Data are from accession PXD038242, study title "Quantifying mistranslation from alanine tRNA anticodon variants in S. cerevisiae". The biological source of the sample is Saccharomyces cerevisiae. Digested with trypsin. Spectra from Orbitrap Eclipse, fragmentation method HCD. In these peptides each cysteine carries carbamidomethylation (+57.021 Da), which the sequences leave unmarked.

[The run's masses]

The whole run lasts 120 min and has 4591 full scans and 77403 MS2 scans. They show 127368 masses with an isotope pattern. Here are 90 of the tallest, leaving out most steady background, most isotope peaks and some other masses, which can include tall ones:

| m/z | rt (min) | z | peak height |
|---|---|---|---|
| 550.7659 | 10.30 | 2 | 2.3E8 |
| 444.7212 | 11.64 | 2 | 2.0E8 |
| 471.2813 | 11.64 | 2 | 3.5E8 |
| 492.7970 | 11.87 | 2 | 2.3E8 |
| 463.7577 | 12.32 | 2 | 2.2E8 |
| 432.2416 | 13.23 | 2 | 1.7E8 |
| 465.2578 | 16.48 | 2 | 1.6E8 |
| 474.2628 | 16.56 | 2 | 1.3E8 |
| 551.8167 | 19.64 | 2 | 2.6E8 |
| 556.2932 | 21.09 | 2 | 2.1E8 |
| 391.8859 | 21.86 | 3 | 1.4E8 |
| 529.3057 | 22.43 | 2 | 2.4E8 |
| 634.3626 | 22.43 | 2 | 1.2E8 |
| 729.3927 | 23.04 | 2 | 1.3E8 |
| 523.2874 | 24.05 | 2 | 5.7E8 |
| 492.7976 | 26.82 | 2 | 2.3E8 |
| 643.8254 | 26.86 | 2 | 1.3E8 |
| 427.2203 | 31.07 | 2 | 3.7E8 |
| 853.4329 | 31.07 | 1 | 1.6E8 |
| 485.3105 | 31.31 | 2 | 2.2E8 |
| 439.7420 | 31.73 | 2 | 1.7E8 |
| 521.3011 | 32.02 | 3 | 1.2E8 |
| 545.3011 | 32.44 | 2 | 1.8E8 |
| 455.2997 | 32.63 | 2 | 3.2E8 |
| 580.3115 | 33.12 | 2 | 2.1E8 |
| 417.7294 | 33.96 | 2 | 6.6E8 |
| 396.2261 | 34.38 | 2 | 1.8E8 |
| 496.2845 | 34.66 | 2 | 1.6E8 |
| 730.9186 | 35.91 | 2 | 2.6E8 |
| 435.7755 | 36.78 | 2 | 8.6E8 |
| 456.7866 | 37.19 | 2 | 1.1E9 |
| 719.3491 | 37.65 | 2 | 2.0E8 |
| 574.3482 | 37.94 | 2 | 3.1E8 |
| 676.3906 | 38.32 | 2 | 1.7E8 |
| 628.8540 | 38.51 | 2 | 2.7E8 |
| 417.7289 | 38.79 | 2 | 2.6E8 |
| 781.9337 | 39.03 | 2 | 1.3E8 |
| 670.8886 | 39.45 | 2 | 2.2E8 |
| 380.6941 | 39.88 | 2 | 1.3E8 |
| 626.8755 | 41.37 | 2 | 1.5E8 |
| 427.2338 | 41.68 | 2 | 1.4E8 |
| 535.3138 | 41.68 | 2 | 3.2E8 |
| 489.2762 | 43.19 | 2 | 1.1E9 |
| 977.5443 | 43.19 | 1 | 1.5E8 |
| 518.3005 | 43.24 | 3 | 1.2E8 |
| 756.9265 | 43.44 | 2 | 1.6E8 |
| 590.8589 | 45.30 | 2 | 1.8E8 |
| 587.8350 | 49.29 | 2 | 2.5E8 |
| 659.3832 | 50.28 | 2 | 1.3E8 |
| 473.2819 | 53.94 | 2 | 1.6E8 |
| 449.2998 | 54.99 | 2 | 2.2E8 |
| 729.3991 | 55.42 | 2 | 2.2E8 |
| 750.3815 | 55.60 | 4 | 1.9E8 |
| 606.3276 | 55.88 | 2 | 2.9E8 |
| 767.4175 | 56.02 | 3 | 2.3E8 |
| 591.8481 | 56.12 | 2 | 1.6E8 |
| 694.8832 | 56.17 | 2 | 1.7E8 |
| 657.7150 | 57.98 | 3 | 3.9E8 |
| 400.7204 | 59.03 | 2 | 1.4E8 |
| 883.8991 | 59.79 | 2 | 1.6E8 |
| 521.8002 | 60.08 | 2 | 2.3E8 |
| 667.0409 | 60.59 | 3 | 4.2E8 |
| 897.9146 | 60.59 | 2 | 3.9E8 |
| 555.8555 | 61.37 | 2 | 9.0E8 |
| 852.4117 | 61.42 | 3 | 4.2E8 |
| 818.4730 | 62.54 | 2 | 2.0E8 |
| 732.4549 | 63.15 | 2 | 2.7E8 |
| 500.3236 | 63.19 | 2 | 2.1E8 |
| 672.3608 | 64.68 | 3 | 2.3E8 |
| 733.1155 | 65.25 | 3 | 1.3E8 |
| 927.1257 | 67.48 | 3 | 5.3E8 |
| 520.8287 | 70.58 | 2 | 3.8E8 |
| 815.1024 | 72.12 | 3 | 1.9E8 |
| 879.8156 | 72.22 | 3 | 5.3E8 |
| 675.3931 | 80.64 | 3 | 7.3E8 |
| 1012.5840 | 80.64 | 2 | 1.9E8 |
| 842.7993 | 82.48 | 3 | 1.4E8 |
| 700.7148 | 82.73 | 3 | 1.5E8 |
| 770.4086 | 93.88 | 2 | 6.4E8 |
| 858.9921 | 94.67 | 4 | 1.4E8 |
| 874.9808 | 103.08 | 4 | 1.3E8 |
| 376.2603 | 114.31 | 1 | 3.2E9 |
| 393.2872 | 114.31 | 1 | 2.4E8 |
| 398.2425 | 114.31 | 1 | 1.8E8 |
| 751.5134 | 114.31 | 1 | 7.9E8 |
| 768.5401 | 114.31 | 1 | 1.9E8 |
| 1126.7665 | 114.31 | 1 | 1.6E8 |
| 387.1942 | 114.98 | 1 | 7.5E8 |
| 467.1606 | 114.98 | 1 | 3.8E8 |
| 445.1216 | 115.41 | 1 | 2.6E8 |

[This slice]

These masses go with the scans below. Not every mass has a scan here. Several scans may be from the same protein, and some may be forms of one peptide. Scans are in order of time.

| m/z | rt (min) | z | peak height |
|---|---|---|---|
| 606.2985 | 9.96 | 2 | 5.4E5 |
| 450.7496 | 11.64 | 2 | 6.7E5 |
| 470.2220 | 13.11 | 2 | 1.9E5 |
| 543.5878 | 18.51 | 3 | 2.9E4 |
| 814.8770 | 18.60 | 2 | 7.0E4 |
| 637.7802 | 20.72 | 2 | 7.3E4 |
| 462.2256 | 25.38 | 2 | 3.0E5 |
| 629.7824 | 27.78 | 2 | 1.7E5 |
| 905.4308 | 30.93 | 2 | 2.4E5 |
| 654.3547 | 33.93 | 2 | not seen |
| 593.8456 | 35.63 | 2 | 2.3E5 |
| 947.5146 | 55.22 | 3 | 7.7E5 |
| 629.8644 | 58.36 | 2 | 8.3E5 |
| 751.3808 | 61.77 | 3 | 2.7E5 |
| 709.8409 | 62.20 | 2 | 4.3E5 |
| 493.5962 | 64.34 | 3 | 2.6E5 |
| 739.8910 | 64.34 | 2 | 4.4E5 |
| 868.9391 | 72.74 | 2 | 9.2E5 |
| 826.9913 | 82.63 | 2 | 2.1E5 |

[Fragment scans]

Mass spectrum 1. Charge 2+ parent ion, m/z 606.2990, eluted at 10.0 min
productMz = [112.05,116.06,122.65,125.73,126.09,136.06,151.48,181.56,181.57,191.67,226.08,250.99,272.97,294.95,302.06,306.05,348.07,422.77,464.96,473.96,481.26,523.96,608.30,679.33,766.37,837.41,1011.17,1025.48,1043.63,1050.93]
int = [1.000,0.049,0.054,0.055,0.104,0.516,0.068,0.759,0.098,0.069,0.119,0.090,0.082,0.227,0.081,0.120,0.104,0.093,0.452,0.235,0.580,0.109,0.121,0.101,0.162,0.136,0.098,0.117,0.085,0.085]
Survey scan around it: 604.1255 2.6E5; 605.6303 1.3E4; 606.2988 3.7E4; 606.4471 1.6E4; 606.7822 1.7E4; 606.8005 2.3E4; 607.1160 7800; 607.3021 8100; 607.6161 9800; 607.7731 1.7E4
ID: VSSTASASSATSR
Est. probability: 90%
Source protein: Protein STU1 (STU1, P38198)
Matched peaks:
* 608.30 = y(6)
* 679.33 = y(7)
* 766.37 = y(8)
* 837.41 = y(9)
* 1025.48 = y(11)

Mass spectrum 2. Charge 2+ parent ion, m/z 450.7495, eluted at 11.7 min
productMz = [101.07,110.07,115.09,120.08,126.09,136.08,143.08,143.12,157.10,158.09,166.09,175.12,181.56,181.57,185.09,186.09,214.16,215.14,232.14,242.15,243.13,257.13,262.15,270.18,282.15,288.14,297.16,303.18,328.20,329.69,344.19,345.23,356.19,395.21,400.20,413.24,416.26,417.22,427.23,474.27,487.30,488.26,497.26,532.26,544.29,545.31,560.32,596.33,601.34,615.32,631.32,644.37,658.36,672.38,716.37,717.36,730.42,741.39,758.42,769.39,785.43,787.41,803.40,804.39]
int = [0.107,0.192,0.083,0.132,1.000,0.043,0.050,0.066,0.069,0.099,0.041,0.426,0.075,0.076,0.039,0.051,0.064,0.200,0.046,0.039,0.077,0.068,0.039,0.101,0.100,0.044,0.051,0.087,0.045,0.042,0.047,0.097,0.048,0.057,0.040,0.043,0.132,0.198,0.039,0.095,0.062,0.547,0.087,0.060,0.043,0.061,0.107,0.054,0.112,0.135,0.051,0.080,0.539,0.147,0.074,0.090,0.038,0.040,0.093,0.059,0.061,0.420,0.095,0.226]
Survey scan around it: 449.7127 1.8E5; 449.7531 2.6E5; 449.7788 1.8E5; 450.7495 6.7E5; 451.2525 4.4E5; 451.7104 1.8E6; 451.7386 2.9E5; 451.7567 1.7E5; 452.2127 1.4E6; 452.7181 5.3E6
ID: IEK[Acetyl]ANAGR
Est. probability: 99%
Source protein: Cytochrome B pre-mRNA-processing protein 2 (CBP2, P03874)
Matched peaks:
* 126.09 = K(ac)-NH3 immonium
* 143.12 = K(ac) immonium
* 158.09 = y(1)-NH3
* 175.12 = y(1)
* 215.14 = a(2)
* 232.14 = y(2)
* 243.13 = b(2)
* 257.13 = internal ANA
* 303.18 = y(3)
* 329.69 = y(6)++
* 356.19 = internal K[Acetyl]AN
* 400.20 = y(4)-NH3
* 413.24 = b(3)
* 417.22 = y(4)
* 427.23 = internal K[Acetyl]ANA
* 488.26 = y(5)
* 658.36 = y(6)
* 769.39 = y(7)-H2O
* 787.41 = y(7)

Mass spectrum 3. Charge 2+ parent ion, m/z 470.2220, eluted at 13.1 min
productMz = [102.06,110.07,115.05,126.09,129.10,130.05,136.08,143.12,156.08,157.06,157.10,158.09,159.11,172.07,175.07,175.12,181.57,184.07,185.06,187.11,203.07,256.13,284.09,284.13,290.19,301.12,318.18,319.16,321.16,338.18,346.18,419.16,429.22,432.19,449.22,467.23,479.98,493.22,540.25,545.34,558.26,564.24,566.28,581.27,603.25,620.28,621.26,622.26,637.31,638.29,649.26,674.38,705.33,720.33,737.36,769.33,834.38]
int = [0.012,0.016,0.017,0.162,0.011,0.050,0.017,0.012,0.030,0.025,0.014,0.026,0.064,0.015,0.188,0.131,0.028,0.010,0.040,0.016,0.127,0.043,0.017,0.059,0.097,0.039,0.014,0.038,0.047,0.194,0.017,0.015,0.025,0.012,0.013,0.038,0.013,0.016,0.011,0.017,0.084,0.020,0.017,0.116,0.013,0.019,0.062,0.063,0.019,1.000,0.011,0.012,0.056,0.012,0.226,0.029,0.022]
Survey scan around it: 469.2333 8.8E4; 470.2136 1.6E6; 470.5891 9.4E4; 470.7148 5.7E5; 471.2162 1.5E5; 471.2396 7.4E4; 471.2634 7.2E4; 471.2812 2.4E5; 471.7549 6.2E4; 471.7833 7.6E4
ID: K[Acetyl]FEM[Oxidation]GNR
Est. probability: 90%
Source protein: UBP3-associated protein BRE5 (BRE5, P53741)
Matched peaks:
* 102.06 = E immonium
* 126.09 = K(ac)-NH3 immonium
* 143.12 = a(1)
* 158.09 = y(1)-NH3
* 175.12 = y(1)
* 290.19 = a(2)
* 318.18 = b(2)
* 346.18 = y(3)
* 429.22 = y(4)-CH4SO
* 493.22 = y(4)
* 558.26 = y(5)-CH4SO
* 622.26 = y(5)
* 705.33 = y(6)-CH4SO
* 769.33 = y(6)
Likely co-fragmented peptide: DSVGNEYR [z=2] - b(2) 203.07, y(2) 338.18, y(3) 467.23, y(4) 581.27, y(5) 638.29, y(6) 737.36

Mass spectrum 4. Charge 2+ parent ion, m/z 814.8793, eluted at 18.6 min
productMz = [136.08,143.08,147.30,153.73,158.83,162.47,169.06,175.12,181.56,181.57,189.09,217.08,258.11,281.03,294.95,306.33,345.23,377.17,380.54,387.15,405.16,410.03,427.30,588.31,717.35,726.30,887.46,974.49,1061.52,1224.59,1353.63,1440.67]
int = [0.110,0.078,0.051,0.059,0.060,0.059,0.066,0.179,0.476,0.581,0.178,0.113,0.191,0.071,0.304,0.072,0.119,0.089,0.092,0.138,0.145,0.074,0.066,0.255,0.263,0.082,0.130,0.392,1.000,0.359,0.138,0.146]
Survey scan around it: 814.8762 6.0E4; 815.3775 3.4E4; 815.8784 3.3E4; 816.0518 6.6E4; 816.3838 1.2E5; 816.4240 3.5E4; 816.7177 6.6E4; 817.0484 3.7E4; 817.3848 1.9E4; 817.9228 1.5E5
ID: STSEYSSK[Acetyl]ENEK[Acetyl]R
Est. probability: 90%
Source protein: Protein STU1 (STU1, P38198)
Matched peaks:
* 136.08 = Y immonium
* 175.12 = y(1)
* 189.09 = b(2)
* 217.08 = internal SE
* 258.11 = b(3)-H2O
* 345.23 = y(2)
* 387.15 = b(4)-H2O
* 405.16 = b(4)
* 588.31 = y(4)
* 717.35 = y(5)
* 887.46 = y(6)
* 974.49 = y(7)
* 1061.52 = y(8)
* 1224.59 = y(9)
* 1353.63 = y(10)
* 1440.67 = y(11)

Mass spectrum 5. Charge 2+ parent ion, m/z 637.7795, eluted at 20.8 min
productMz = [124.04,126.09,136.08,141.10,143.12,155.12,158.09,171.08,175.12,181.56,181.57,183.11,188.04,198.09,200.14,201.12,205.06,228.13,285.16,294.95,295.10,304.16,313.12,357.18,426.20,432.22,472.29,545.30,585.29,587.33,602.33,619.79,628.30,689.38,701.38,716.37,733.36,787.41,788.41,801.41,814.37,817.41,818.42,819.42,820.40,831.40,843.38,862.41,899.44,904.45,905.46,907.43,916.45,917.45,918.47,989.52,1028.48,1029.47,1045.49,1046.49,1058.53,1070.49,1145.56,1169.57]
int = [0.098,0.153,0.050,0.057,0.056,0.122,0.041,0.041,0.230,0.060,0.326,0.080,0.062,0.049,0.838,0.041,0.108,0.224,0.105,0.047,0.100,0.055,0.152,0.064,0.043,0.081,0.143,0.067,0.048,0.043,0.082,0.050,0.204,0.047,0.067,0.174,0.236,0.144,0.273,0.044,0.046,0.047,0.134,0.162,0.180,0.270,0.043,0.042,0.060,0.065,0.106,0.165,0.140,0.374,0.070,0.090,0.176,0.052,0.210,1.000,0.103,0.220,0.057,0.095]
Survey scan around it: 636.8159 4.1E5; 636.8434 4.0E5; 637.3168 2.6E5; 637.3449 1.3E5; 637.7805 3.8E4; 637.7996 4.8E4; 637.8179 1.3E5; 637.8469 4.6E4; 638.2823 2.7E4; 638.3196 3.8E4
ID: GM[Oxidation]YSSPPGYGSR
Est. probability: 90%
Source protein: Aspartate aminotransferase, mitochondrial (AAT1, Q01802)
Matched peaks:
* 136.08 = Y immonium
* 158.09 = y(1)-NH3
* 175.12 = y(1)
* 205.06 = b(2)
* 733.36 = y(7)
* 820.40 = y(8)
* 907.43 = y(9)
* 1070.49 = y(10)
Likely co-fragmented peptide: NIEESNNPSLR [z=2] - b(2) 228.13, b(3) 357.18, y(4) 472.29, y(7) 787.41, y(8) 916.45, y(9) 1045.49

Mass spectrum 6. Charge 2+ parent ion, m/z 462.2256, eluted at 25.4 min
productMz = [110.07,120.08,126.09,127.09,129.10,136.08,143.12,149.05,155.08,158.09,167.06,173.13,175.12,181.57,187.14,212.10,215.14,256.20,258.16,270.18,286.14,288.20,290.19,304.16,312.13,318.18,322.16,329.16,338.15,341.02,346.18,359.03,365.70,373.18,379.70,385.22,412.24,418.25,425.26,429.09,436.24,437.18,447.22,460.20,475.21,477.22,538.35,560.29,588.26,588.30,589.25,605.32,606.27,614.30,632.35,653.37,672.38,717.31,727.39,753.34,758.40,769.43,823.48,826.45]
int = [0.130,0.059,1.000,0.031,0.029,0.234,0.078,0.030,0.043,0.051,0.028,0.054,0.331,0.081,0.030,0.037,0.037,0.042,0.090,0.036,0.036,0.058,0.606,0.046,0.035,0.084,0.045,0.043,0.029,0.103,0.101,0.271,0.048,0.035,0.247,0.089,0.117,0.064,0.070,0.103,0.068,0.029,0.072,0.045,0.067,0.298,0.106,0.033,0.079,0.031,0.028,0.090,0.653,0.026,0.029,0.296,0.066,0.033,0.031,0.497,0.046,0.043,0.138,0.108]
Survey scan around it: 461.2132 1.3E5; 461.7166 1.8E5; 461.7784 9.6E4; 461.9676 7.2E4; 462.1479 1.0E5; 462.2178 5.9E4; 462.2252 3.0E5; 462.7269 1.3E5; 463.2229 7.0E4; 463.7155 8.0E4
Against scan 3, the neutral mass is about 15.99 Da lighter. Recurring here: that scan's b(2), y(1) and y(3). Moved by the same mass: that scan's y(4) to 477.22, y(5) to 606.27, y(6) to 753.34.
ID: K[Acetyl]FEMGNR
Est. probability: 99%
Source protein: UBP3-associated protein BRE5 (BRE5, P53741)
Matched peaks:
* 120.08 = F immonium
* 126.09 = K(ac)-NH3 immonium
* 143.12 = a(1)
* 158.09 = y(1)-NH3
* 175.12 = y(1)
* 290.19 = a(2)
* 318.18 = b(2)
* 329.16 = y(3)-NH3
* 346.18 = y(3)
* 447.22 = b(3)
* 460.20 = y(4)-NH3
* 477.22 = y(4)
* 588.26 = y(5)-H2O
* 606.27 = y(5)
* 753.34 = y(6)

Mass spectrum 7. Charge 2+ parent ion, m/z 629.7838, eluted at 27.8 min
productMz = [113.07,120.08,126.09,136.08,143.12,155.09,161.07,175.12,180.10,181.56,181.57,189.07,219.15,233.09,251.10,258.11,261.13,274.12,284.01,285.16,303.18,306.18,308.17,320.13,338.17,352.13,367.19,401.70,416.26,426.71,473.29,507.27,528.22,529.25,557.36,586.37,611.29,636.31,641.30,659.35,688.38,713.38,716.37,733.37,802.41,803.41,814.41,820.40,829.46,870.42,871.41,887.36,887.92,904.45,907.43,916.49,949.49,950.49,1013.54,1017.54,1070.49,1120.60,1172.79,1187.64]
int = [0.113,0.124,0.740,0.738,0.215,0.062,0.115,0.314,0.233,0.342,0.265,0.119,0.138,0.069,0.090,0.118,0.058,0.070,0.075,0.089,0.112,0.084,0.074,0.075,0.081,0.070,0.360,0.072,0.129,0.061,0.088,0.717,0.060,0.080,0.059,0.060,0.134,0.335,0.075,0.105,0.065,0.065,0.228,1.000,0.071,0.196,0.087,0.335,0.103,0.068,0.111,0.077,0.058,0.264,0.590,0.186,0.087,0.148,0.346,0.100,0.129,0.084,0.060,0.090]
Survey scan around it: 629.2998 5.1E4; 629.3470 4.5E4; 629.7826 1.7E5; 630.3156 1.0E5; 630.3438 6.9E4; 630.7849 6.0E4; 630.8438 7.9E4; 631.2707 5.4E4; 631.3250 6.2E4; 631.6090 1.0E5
Against scan 5, this peptide measures about 15.99 Da lighter. Shared peaks include scan 5's y(1), y(7), y(8), y(9) and y(10). Shifted by that mass: scan 5's b(2) to 189.07.
ID: GMYSSPPGYGSR
Est. probability: 99%
Source protein: Aspartate aminotransferase, mitochondrial (AAT1, Q01802)
Matched peaks:
* 136.08 = Y immonium
* 161.07 = a(2)
* 175.12 = y(1)
* 189.07 = b(2)
* 352.13 = b(3)
* 367.19 = y(7)++
* 401.70 = y(8)-H2O++
* 636.31 = y(6)
* 733.37 = y(7)
* 820.40 = y(8)
* 907.43 = y(9)
* 1070.49 = y(10)

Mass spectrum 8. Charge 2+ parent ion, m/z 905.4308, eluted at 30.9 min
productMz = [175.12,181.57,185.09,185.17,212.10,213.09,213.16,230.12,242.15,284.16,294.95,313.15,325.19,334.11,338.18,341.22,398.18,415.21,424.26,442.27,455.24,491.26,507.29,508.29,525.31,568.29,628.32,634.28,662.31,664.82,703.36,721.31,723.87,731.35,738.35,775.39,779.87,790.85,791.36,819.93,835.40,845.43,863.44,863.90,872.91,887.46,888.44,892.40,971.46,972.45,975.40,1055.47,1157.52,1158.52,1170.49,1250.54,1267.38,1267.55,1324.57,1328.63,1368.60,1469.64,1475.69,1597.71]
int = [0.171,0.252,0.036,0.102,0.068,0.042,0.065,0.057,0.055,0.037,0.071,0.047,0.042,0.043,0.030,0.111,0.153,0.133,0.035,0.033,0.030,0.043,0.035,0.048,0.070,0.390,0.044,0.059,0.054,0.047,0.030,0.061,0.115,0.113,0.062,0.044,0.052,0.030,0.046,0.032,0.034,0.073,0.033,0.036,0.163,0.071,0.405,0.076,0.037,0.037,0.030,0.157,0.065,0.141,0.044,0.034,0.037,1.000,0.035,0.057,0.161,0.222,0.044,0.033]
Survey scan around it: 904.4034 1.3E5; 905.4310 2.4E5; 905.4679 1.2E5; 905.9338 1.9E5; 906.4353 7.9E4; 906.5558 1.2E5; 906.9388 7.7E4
ID: VLQTTPDYTEQETER
Est. probability: 99%
Source protein: Protein STU1 (STU1, P38198)
Matched peaks:
* 175.12 = y(1)
* 185.09 = internal PD-CO
* 185.17 = a(2)
* 212.10 = internal QT-H2O
* 213.09 = internal PD
* 213.16 = b(2)
* 230.12 = internal QT
* 242.15 = internal LQ
* 341.22 = b(3)
* 424.26 = b(4)-H2O
* 442.27 = b(4)
* 525.31 = b(5)-H2O
* 634.28 = y(10)++
* 662.31 = y(5)
* 791.36 = y(6)
* 892.40 = y(7)
* 1055.47 = y(8)
* 1170.49 = y(9)
* 1267.55 = y(10)
* 1368.60 = y(11)
* 1469.64 = y(12)
* 1597.71 = y(13)

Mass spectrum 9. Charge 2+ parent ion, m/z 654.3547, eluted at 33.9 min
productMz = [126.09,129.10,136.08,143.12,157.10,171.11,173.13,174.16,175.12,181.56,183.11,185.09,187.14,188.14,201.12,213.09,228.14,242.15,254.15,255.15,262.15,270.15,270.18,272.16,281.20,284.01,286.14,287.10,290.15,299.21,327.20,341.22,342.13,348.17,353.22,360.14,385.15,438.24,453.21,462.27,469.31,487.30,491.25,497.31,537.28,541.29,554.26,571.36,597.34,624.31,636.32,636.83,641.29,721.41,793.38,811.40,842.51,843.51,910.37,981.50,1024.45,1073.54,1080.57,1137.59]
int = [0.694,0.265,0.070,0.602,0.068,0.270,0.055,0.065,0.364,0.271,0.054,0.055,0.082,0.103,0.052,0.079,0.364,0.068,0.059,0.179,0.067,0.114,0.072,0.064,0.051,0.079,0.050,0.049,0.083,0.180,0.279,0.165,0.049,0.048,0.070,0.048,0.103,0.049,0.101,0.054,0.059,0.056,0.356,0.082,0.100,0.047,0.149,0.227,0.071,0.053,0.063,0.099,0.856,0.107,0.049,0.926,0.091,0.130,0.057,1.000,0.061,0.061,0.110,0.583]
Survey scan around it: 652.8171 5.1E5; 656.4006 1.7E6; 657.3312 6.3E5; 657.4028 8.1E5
ID: GIGVK[Acetyl]K[Acetyl]STYDR
Est. probability: 90%
Source protein: Cytochrome B pre-mRNA-processing protein 2 (CBP2, P03874)
Matched peaks:
* 126.09 = K(ac)-NH3 immonium
* 129.10 = internal GV-CO
* 136.08 = Y immonium
* 143.12 = a(2)
* 157.10 = internal GV
* 171.11 = b(2)
* 175.12 = y(1)
* 228.14 = b(3)
* 270.18 = internal VK[Acetyl]
* 290.15 = y(2)
* 299.21 = a(4)
* 327.20 = b(4)
* 341.22 = internal K[Acetyl]K[Acetyl]
* 453.21 = y(3)
* 469.31 = a(5)
* 491.25 = y(7)++
* 497.31 = b(5)
* 554.26 = y(4)
* 641.29 = y(5)
* 793.38 = y(6)-H2O
* 811.40 = y(6)
* 981.50 = y(7)
* 1080.57 = y(8)
* 1137.59 = y(9)

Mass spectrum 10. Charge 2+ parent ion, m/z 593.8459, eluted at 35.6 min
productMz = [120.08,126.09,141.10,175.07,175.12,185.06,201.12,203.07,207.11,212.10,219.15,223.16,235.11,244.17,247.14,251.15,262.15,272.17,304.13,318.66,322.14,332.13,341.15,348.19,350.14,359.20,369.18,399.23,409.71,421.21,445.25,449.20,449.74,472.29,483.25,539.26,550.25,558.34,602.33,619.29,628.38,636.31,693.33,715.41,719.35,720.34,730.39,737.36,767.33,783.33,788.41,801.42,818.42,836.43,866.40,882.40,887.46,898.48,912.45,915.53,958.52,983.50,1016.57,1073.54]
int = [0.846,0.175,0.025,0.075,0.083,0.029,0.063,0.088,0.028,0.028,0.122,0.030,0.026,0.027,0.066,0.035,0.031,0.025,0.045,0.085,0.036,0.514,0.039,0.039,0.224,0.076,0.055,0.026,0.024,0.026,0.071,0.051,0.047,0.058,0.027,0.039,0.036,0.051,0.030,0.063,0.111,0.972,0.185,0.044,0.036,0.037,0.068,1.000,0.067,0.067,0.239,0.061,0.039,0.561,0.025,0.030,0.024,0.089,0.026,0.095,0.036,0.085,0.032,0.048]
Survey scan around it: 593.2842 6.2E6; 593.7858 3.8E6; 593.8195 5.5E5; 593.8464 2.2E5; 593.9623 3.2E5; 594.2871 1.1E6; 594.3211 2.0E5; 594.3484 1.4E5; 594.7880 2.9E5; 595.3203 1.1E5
ID: K[Acetyl]TSLLEQK[Acetyl]R
Est. probability: 40%
Source protein: Protein STU1 (STU1, P38198), if the peptide is right
Matched peaks:
* 126.09 = K(ac)-NH3 immonium
* 175.12 = y(1)
* 244.17 = a(2)
* 602.33 = y(4)
* 715.41 = y(5)
* 915.53 = y(7)
* 1016.57 = y(8)

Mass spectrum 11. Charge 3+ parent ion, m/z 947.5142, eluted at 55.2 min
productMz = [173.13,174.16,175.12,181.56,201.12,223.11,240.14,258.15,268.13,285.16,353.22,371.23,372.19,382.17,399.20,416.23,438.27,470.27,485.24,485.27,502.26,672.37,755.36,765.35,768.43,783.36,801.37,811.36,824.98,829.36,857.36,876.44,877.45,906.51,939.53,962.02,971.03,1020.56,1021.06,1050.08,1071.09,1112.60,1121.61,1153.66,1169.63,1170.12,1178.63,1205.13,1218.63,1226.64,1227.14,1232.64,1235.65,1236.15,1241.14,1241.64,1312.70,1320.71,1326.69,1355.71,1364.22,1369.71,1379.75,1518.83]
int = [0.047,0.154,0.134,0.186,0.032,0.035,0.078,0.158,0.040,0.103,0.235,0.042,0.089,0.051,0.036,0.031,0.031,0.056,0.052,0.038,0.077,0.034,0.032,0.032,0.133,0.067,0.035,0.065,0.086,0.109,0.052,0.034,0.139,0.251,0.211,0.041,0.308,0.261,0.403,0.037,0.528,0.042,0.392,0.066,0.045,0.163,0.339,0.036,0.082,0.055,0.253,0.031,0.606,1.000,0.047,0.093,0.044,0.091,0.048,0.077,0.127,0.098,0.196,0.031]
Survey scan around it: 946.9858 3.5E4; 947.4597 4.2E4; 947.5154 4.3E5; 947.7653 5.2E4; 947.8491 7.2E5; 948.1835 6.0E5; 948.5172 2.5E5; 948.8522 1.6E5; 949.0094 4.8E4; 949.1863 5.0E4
ID: ISK[Acetyl]NNTTVEYIRPETLPK[Acetyl]K[Acetyl]PTER
Est. probability: 90%
Source protein: UBP3-associated protein BRE5 (BRE5, P53741)
Matched peaks:
* 173.13 = a(2)
* 175.12 = y(1)
* 201.12 = b(2)
* 240.14 = internal SK[Acetyl]-H2O
* 258.15 = internal SK[Acetyl]
* 285.16 = internal K[Acetyl]N
* 353.22 = b(3)-H2O
* 371.23 = b(3)
* 372.19 = internal SK[Acetyl]N
* 399.20 = internal K[Acetyl]NN
* 438.27 = internal PK[Acetyl]K[Acetyl]
* 470.27 = y(7)++
* 485.24 = y(4)-NH3
* 485.27 = b(4)
* 502.26 = y(4)
* 672.37 = y(5)
* 768.43 = y(12)++
* 824.98 = y(13)++
* 906.51 = y(14)++
* 939.53 = y(7)
* 962.02 = y(15)-H2O++
* 971.03 = y(15)++
* 1020.56 = y(16)++
* 1021.06 = y(16)++ M+1
* 1071.09 = y(17)++
* 1112.60 = y(18)-H2O++
* 1121.61 = y(18)++
* 1153.66 = y(9)
* 1169.63 = y(19)-H2O++
* 1178.63 = y(19)++
* 1226.64 = y(20)-H2O++
* 1227.14 = y(20)-NH3++
* 1235.65 = y(20)++
* 1236.15 = y(20)++ M+1
* 1320.71 = y(21)++
* 1355.71 = y(22)-NH3++
* 1364.22 = y(22)++
* 1379.75 = y(11)
* 1518.83 = y(12)-NH3

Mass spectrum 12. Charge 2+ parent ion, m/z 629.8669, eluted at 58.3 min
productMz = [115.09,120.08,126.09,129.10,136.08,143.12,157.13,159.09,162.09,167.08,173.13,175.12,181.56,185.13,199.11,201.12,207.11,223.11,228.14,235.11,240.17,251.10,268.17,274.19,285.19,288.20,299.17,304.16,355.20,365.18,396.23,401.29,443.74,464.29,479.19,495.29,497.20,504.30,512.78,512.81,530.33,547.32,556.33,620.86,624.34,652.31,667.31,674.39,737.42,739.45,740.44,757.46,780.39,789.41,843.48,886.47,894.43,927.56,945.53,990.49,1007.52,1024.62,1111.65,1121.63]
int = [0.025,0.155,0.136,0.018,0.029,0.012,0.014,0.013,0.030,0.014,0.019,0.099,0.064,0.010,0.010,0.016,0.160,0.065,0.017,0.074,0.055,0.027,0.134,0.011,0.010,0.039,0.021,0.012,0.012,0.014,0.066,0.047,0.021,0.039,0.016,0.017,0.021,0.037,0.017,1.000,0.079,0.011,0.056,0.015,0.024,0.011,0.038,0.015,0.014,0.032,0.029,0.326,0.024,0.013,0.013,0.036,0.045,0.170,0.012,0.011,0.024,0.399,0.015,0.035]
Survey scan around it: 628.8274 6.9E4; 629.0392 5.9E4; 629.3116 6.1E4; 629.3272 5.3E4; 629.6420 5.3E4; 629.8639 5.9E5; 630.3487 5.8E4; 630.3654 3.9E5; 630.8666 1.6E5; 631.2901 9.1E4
ID: FSPK[Acetyl]QVEILR
Est. probability: 99%
Source protein: Aspartate aminotransferase, mitochondrial (AAT1, Q01802)
Matched peaks:
* 120.08 = F immonium
* 126.09 = K(ac)-NH3 immonium
* 143.12 = K(ac) immonium
* 175.12 = y(1)
* 207.11 = a(2)
* 228.14 = internal QV
* 235.11 = b(2)
* 240.17 = internal PK[Acetyl]-CO
* 268.17 = internal PK[Acetyl]
* 288.20 = y(2)
* 299.17 = internal K[Acetyl]Q
* 304.16 = a(3)
* 355.20 = internal SPK[Acetyl]
* 396.23 = internal PK[Acetyl]Q
* 401.29 = y(3)
* 464.29 = y(7)++
* 495.29 = internal PK[Acetyl]QV
* 504.30 = y(8)-NH3++
* 512.81 = y(8)++
* 530.33 = y(4)
* 547.32 = y(9)-H2O++
* 556.33 = y(9)++
* 620.86 = parent-H2O++
* 624.34 = internal PK[Acetyl]QVE
* 737.42 = internal PK[Acetyl]QVEI
* 739.45 = y(6)-H2O
* 740.44 = y(6)-NH3
* 757.46 = y(6)
* 927.56 = y(7)
* 1024.62 = y(8)
* 1111.65 = y(9)

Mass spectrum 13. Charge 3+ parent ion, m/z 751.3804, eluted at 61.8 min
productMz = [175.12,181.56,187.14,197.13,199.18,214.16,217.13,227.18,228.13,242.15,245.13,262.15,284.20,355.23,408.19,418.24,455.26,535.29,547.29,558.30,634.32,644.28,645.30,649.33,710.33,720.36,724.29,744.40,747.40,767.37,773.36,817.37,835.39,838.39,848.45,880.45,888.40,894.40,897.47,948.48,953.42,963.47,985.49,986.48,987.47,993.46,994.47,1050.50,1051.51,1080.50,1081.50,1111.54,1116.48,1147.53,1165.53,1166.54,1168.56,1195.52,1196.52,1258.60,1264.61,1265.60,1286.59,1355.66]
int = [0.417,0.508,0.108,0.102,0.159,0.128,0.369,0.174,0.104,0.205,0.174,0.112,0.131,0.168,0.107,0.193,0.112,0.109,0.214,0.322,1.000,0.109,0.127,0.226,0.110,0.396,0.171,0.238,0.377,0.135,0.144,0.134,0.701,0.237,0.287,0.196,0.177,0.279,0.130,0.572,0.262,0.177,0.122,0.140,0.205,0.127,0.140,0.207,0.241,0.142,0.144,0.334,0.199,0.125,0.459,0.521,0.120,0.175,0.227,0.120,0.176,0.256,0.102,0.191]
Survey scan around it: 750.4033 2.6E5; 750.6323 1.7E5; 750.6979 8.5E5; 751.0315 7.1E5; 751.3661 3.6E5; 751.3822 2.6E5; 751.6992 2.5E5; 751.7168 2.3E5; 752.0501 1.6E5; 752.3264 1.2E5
ID: ILANEEGK[Acetyl]PFYLDANSATTR
Est. probability: 99%
Source protein: Cytochrome B pre-mRNA-processing protein 2 (CBP2, P03874)
Matched peaks:
* 175.12 = y(1)
* 199.18 = a(2)
* 227.18 = b(2)
* 408.19 = internal PFY
* 535.29 = y(5)
* 649.33 = y(6)
* 710.33 = b(7)-NH3
* 720.36 = y(7)
* 835.39 = y(8)
* 880.45 = b(8)-NH3
* 897.47 = b(8)
* 948.48 = y(9)
* 1111.54 = y(10)
* 1258.60 = y(11)
* 1355.66 = y(12)

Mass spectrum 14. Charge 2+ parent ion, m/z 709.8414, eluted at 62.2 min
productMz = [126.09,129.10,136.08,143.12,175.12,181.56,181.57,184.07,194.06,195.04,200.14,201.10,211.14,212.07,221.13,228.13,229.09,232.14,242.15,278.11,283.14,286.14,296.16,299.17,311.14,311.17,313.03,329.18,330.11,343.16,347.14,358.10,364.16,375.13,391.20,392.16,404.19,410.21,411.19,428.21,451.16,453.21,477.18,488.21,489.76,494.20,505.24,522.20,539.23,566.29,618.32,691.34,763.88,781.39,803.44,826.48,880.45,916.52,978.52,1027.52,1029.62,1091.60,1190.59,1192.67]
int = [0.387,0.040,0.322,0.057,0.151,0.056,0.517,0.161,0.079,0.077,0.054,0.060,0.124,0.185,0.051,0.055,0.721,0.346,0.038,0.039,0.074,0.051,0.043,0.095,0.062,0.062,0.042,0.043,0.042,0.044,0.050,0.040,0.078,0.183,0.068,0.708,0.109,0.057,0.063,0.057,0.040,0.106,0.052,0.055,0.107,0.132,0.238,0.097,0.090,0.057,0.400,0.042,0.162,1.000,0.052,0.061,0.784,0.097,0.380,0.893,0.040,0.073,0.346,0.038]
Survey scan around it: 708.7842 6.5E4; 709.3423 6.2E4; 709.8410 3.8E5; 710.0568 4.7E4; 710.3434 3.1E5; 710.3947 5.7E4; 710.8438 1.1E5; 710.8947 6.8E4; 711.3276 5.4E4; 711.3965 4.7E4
ID: NNYFVYLTGDGR
Est. probability: 99%
Source protein: Aspartate aminotransferase, mitochondrial (AAT1, Q01802)
Matched peaks:
* 136.08 = Y immonium
* 175.12 = y(1)
* 201.10 = a(2)
* 212.07 = b(2)-NH3
* 229.09 = b(2)
* 232.14 = y(2)
* 278.11 = internal NY
* 283.14 = internal YF-CO
* 311.14 = internal YF
* 364.16 = a(3)
* 375.13 = b(3)-NH3
* 391.20 = y(7)++
* 392.16 = b(3)
* 404.19 = y(4)
* 410.21 = internal YFV
* 488.21 = y(5)-NH3
* 505.24 = y(5)
* 522.20 = b(4)-NH3
* 539.23 = b(4)
* 618.32 = y(6)
* 781.39 = y(7)
* 880.45 = y(8)
* 1027.52 = y(9)
* 1190.59 = y(10)

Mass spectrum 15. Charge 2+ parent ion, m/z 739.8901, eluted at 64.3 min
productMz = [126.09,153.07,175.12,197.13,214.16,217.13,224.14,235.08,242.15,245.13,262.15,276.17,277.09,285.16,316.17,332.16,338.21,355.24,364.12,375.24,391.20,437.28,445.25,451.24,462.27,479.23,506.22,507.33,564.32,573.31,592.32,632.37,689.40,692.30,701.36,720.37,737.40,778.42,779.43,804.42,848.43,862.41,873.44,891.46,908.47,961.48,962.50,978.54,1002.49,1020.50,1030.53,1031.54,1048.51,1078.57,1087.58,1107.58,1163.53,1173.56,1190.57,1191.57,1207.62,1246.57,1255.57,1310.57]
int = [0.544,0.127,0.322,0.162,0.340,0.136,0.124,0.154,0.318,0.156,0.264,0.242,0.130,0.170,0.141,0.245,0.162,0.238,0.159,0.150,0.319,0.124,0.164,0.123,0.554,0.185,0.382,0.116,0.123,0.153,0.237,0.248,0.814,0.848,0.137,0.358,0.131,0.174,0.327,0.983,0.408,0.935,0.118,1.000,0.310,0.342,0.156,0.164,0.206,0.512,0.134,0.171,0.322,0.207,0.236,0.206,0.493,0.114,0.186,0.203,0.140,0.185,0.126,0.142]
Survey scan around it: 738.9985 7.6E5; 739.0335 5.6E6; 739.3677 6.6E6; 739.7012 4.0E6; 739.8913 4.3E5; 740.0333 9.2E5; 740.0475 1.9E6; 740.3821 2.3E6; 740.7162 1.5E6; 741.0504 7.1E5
ID: SALEK[Acetyl]EFGK[Acetyl]VMR
Est. probability: 75%
Source protein: UBP3-associated protein BRE5 (BRE5, P53741), if the peptide is right
Matched peaks:
* 126.09 = K(ac)-NH3 immonium
* 175.12 = y(1)
* 779.43 = y(6)
* 908.47 = y(7)
* 1078.57 = y(8)
* 1207.62 = y(9)

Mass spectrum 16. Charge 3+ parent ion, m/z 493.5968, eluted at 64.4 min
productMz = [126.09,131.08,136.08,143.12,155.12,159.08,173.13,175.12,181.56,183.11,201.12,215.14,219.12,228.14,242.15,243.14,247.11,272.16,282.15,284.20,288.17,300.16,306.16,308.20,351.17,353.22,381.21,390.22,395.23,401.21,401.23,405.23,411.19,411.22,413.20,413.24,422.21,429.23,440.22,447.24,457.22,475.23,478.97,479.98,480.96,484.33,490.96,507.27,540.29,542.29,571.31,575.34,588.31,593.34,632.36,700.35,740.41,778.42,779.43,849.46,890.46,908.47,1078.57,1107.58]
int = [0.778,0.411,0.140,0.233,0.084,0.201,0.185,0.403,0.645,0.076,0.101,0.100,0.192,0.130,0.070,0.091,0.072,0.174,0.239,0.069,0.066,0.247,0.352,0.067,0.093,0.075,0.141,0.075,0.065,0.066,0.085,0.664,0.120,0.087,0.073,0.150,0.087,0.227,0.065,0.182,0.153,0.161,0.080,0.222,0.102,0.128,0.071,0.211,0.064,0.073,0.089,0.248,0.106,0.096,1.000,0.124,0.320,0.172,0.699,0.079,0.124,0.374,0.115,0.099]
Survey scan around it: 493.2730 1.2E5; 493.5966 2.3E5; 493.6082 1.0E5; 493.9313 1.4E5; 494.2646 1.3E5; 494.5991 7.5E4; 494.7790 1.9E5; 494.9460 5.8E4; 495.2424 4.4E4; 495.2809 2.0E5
ID: SALEK[Acetyl]EFGK[Acetyl]VMR
Est. probability: 90%
Source protein: UBP3-associated protein BRE5 (BRE5, P53741)
Matched peaks:
* 126.09 = K(ac)-NH3 immonium
* 131.08 = a(2)
* 143.12 = K(ac) immonium
* 159.08 = b(2)
* 175.12 = y(1)
* 215.14 = internal LE-CO
* 228.14 = internal GK[Acetyl]
* 243.14 = internal LE
* 272.16 = b(3)
* 282.15 = internal EK[Acetyl]-H2O
* 288.17 = y(4)++
* 300.16 = internal EK[Acetyl]
* 306.16 = y(2)
* 390.22 = y(6)++
* 395.23 = internal LEK[Acetyl]-H2O
* 401.21 = b(4)
* 405.23 = y(3)
* 413.24 = internal LEK[Acetyl]
* 542.29 = internal LEK[Acetyl]E
* 571.31 = b(5)
* 575.34 = y(4)
* 632.36 = y(5)
* 700.35 = b(6)
* 779.43 = y(6)
* 890.46 = y(7)-H2O
* 908.47 = y(7)
* 1078.57 = y(8)

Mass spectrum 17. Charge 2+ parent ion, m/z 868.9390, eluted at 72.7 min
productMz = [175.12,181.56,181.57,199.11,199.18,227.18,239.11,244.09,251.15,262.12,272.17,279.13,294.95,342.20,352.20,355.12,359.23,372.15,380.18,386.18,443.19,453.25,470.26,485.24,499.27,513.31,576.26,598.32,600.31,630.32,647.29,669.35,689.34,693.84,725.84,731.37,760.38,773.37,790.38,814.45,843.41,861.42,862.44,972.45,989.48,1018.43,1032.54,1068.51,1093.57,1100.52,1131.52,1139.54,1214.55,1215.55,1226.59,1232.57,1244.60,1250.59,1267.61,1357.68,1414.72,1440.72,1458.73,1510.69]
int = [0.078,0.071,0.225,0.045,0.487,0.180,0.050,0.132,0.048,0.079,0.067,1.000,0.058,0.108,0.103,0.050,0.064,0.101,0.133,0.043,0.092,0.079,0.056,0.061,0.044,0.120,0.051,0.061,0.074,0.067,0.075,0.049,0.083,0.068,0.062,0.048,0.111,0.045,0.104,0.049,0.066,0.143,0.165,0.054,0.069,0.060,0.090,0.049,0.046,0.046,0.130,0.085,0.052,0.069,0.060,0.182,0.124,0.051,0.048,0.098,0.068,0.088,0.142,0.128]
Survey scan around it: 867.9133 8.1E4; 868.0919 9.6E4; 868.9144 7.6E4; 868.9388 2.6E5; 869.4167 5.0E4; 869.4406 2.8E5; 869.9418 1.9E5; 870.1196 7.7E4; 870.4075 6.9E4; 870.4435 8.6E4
ID: K[Acetyl]GISDSQTTVREAM[Oxidation]R
Est. probability: 60%
Source protein: Protein STU1 (STU1, P38198), if the peptide is right
Matched peaks:
* 175.12 = y(1)
* 760.38 = y(6)-NH3
* 773.37 = b(14)-NH3++
* 814.45 = y(7)-CH4SO
* 861.42 = y(7)-NH3

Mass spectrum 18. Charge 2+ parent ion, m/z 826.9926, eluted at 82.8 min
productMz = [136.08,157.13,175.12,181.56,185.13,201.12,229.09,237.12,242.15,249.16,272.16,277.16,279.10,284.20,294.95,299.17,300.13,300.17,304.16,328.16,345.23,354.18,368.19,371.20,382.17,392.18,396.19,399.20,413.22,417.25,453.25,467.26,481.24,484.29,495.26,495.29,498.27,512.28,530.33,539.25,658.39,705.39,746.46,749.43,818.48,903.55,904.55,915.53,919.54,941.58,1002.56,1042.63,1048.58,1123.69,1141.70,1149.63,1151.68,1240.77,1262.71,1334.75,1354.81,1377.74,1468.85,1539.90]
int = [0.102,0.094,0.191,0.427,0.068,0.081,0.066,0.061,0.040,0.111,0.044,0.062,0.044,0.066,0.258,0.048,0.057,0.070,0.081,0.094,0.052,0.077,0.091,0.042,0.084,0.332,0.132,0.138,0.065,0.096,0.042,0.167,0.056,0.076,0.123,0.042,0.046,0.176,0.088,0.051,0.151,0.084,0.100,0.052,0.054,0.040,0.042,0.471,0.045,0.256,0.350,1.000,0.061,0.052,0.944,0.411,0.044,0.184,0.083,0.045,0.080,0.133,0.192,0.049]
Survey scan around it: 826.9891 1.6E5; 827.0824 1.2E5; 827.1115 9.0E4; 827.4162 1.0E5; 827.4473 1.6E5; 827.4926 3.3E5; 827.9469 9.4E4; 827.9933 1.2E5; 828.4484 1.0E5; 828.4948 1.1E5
ID: IAGGNVVTLK[Acetyl]QLLER
Est. probability: 99%
Source protein: Cytochrome B pre-mRNA-processing protein 2 (CBP2, P03874)
Matched peaks:
* 157.13 = a(2)
* 175.12 = y(1)
* 185.13 = b(2)
* 201.12 = internal VT
* 229.09 = internal GGN
* 242.15 = b(3)
* 284.20 = internal LK[Acetyl]
* 299.17 = b(4)
* 300.13 = internal AGGN
* 304.16 = y(2)
* 328.16 = internal GGNV
* 396.19 = b(5)-NH3
* 413.22 = b(5)
* 417.25 = y(3)
* 484.29 = a(6)
* 495.26 = b(6)-NH3
* 512.28 = b(6)
* 530.33 = y(4)
* 658.39 = y(5)
* 818.48 = parent-NH3++
* 941.58 = y(7)
* 1042.63 = y(8)
* 1123.69 = y(9)-H2O
* 1141.70 = y(9)
* 1240.77 = y(10)
* 1354.81 = y(11)
* 1468.85 = y(13)
* 1539.90 = y(14)

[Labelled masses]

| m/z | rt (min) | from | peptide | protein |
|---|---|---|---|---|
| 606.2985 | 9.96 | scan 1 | VSSTASASSATSR | STU1 |
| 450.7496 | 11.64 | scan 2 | IEK[Acetyl]ANAGR | CBP2 |
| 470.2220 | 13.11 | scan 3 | K[Acetyl]FEM[Oxidation]GNR | BRE5 |
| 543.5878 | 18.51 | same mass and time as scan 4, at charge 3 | STSEYSSK[Acetyl]ENEK[Acetyl]R | STU1 |
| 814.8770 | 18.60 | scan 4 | STSEYSSK[Acetyl]ENEK[Acetyl]R | STU1 |
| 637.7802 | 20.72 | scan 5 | GM[Oxidation]YSSPPGYGSR | AAT1 |
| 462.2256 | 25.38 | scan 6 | K[Acetyl]FEMGNR | BRE5 |
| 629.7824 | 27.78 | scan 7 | GMYSSPPGYGSR | AAT1 |
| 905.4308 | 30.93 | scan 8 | VLQTTPDYTEQETER | STU1 |
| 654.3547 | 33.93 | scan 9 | GIGVK[Acetyl]K[Acetyl]STYDR | CBP2 |
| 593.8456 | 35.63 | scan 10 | K[Acetyl]TSLLEQK[Acetyl]R (only a guess) | STU1, if the peptide is right |
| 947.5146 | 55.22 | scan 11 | ISK[Acetyl]NNTTVEYIRPETLPK[Acetyl]K[Acetyl]PTER | BRE5 |
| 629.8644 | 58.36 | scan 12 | FSPK[Acetyl]QVEILR | AAT1 |
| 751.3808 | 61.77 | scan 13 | ILANEEGK[Acetyl]PFYLDANSATTR | CBP2 |
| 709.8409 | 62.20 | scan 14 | NNYFVYLTGDGR | AAT1 |
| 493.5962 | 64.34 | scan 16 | SALEK[Acetyl]EFGK[Acetyl]VMR | BRE5 |
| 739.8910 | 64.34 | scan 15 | SALEK[Acetyl]EFGK[Acetyl]VMR (uncertain) | BRE5, if the peptide is right |
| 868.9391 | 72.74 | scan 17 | K[Acetyl]GISDSQTTVREAM[Oxidation]R (uncertain) | STU1, if the peptide is right |
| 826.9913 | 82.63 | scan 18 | IAGGNVVTLK[Acetyl]QLLER | CBP2 |

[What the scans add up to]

- Scans 1, 4 and 8: 3 peptides of Protein STU1 (STU1, P38198). These scans cover residues 576-588, 651-663 and 1479-1493 of its 1513 residues. Scans 10 and 17 may belong here too.
- Scans 2, 9, 13 and 18: 4 peptides of Cytochrome B pre-mRNA-processing protein 2 (CBP2, P03874). These scans cover residues 163-173 and 249-291 of its 630 residues.
- Scans 3, 6, 11 and 16: 3 peptides of UBP3-associated protein BRE5 (BRE5, P53741). These scans cover residues 364-393 and 435-446 of its 515 residues. Scan 15 may belong here too.
- Scans 5, 7, 12 and 14: 3 peptides of Aspartate aminotransferase, mitochondrial (AAT1, Q01802). These scans cover residues 334-345 and 402-423 of its 451 residues.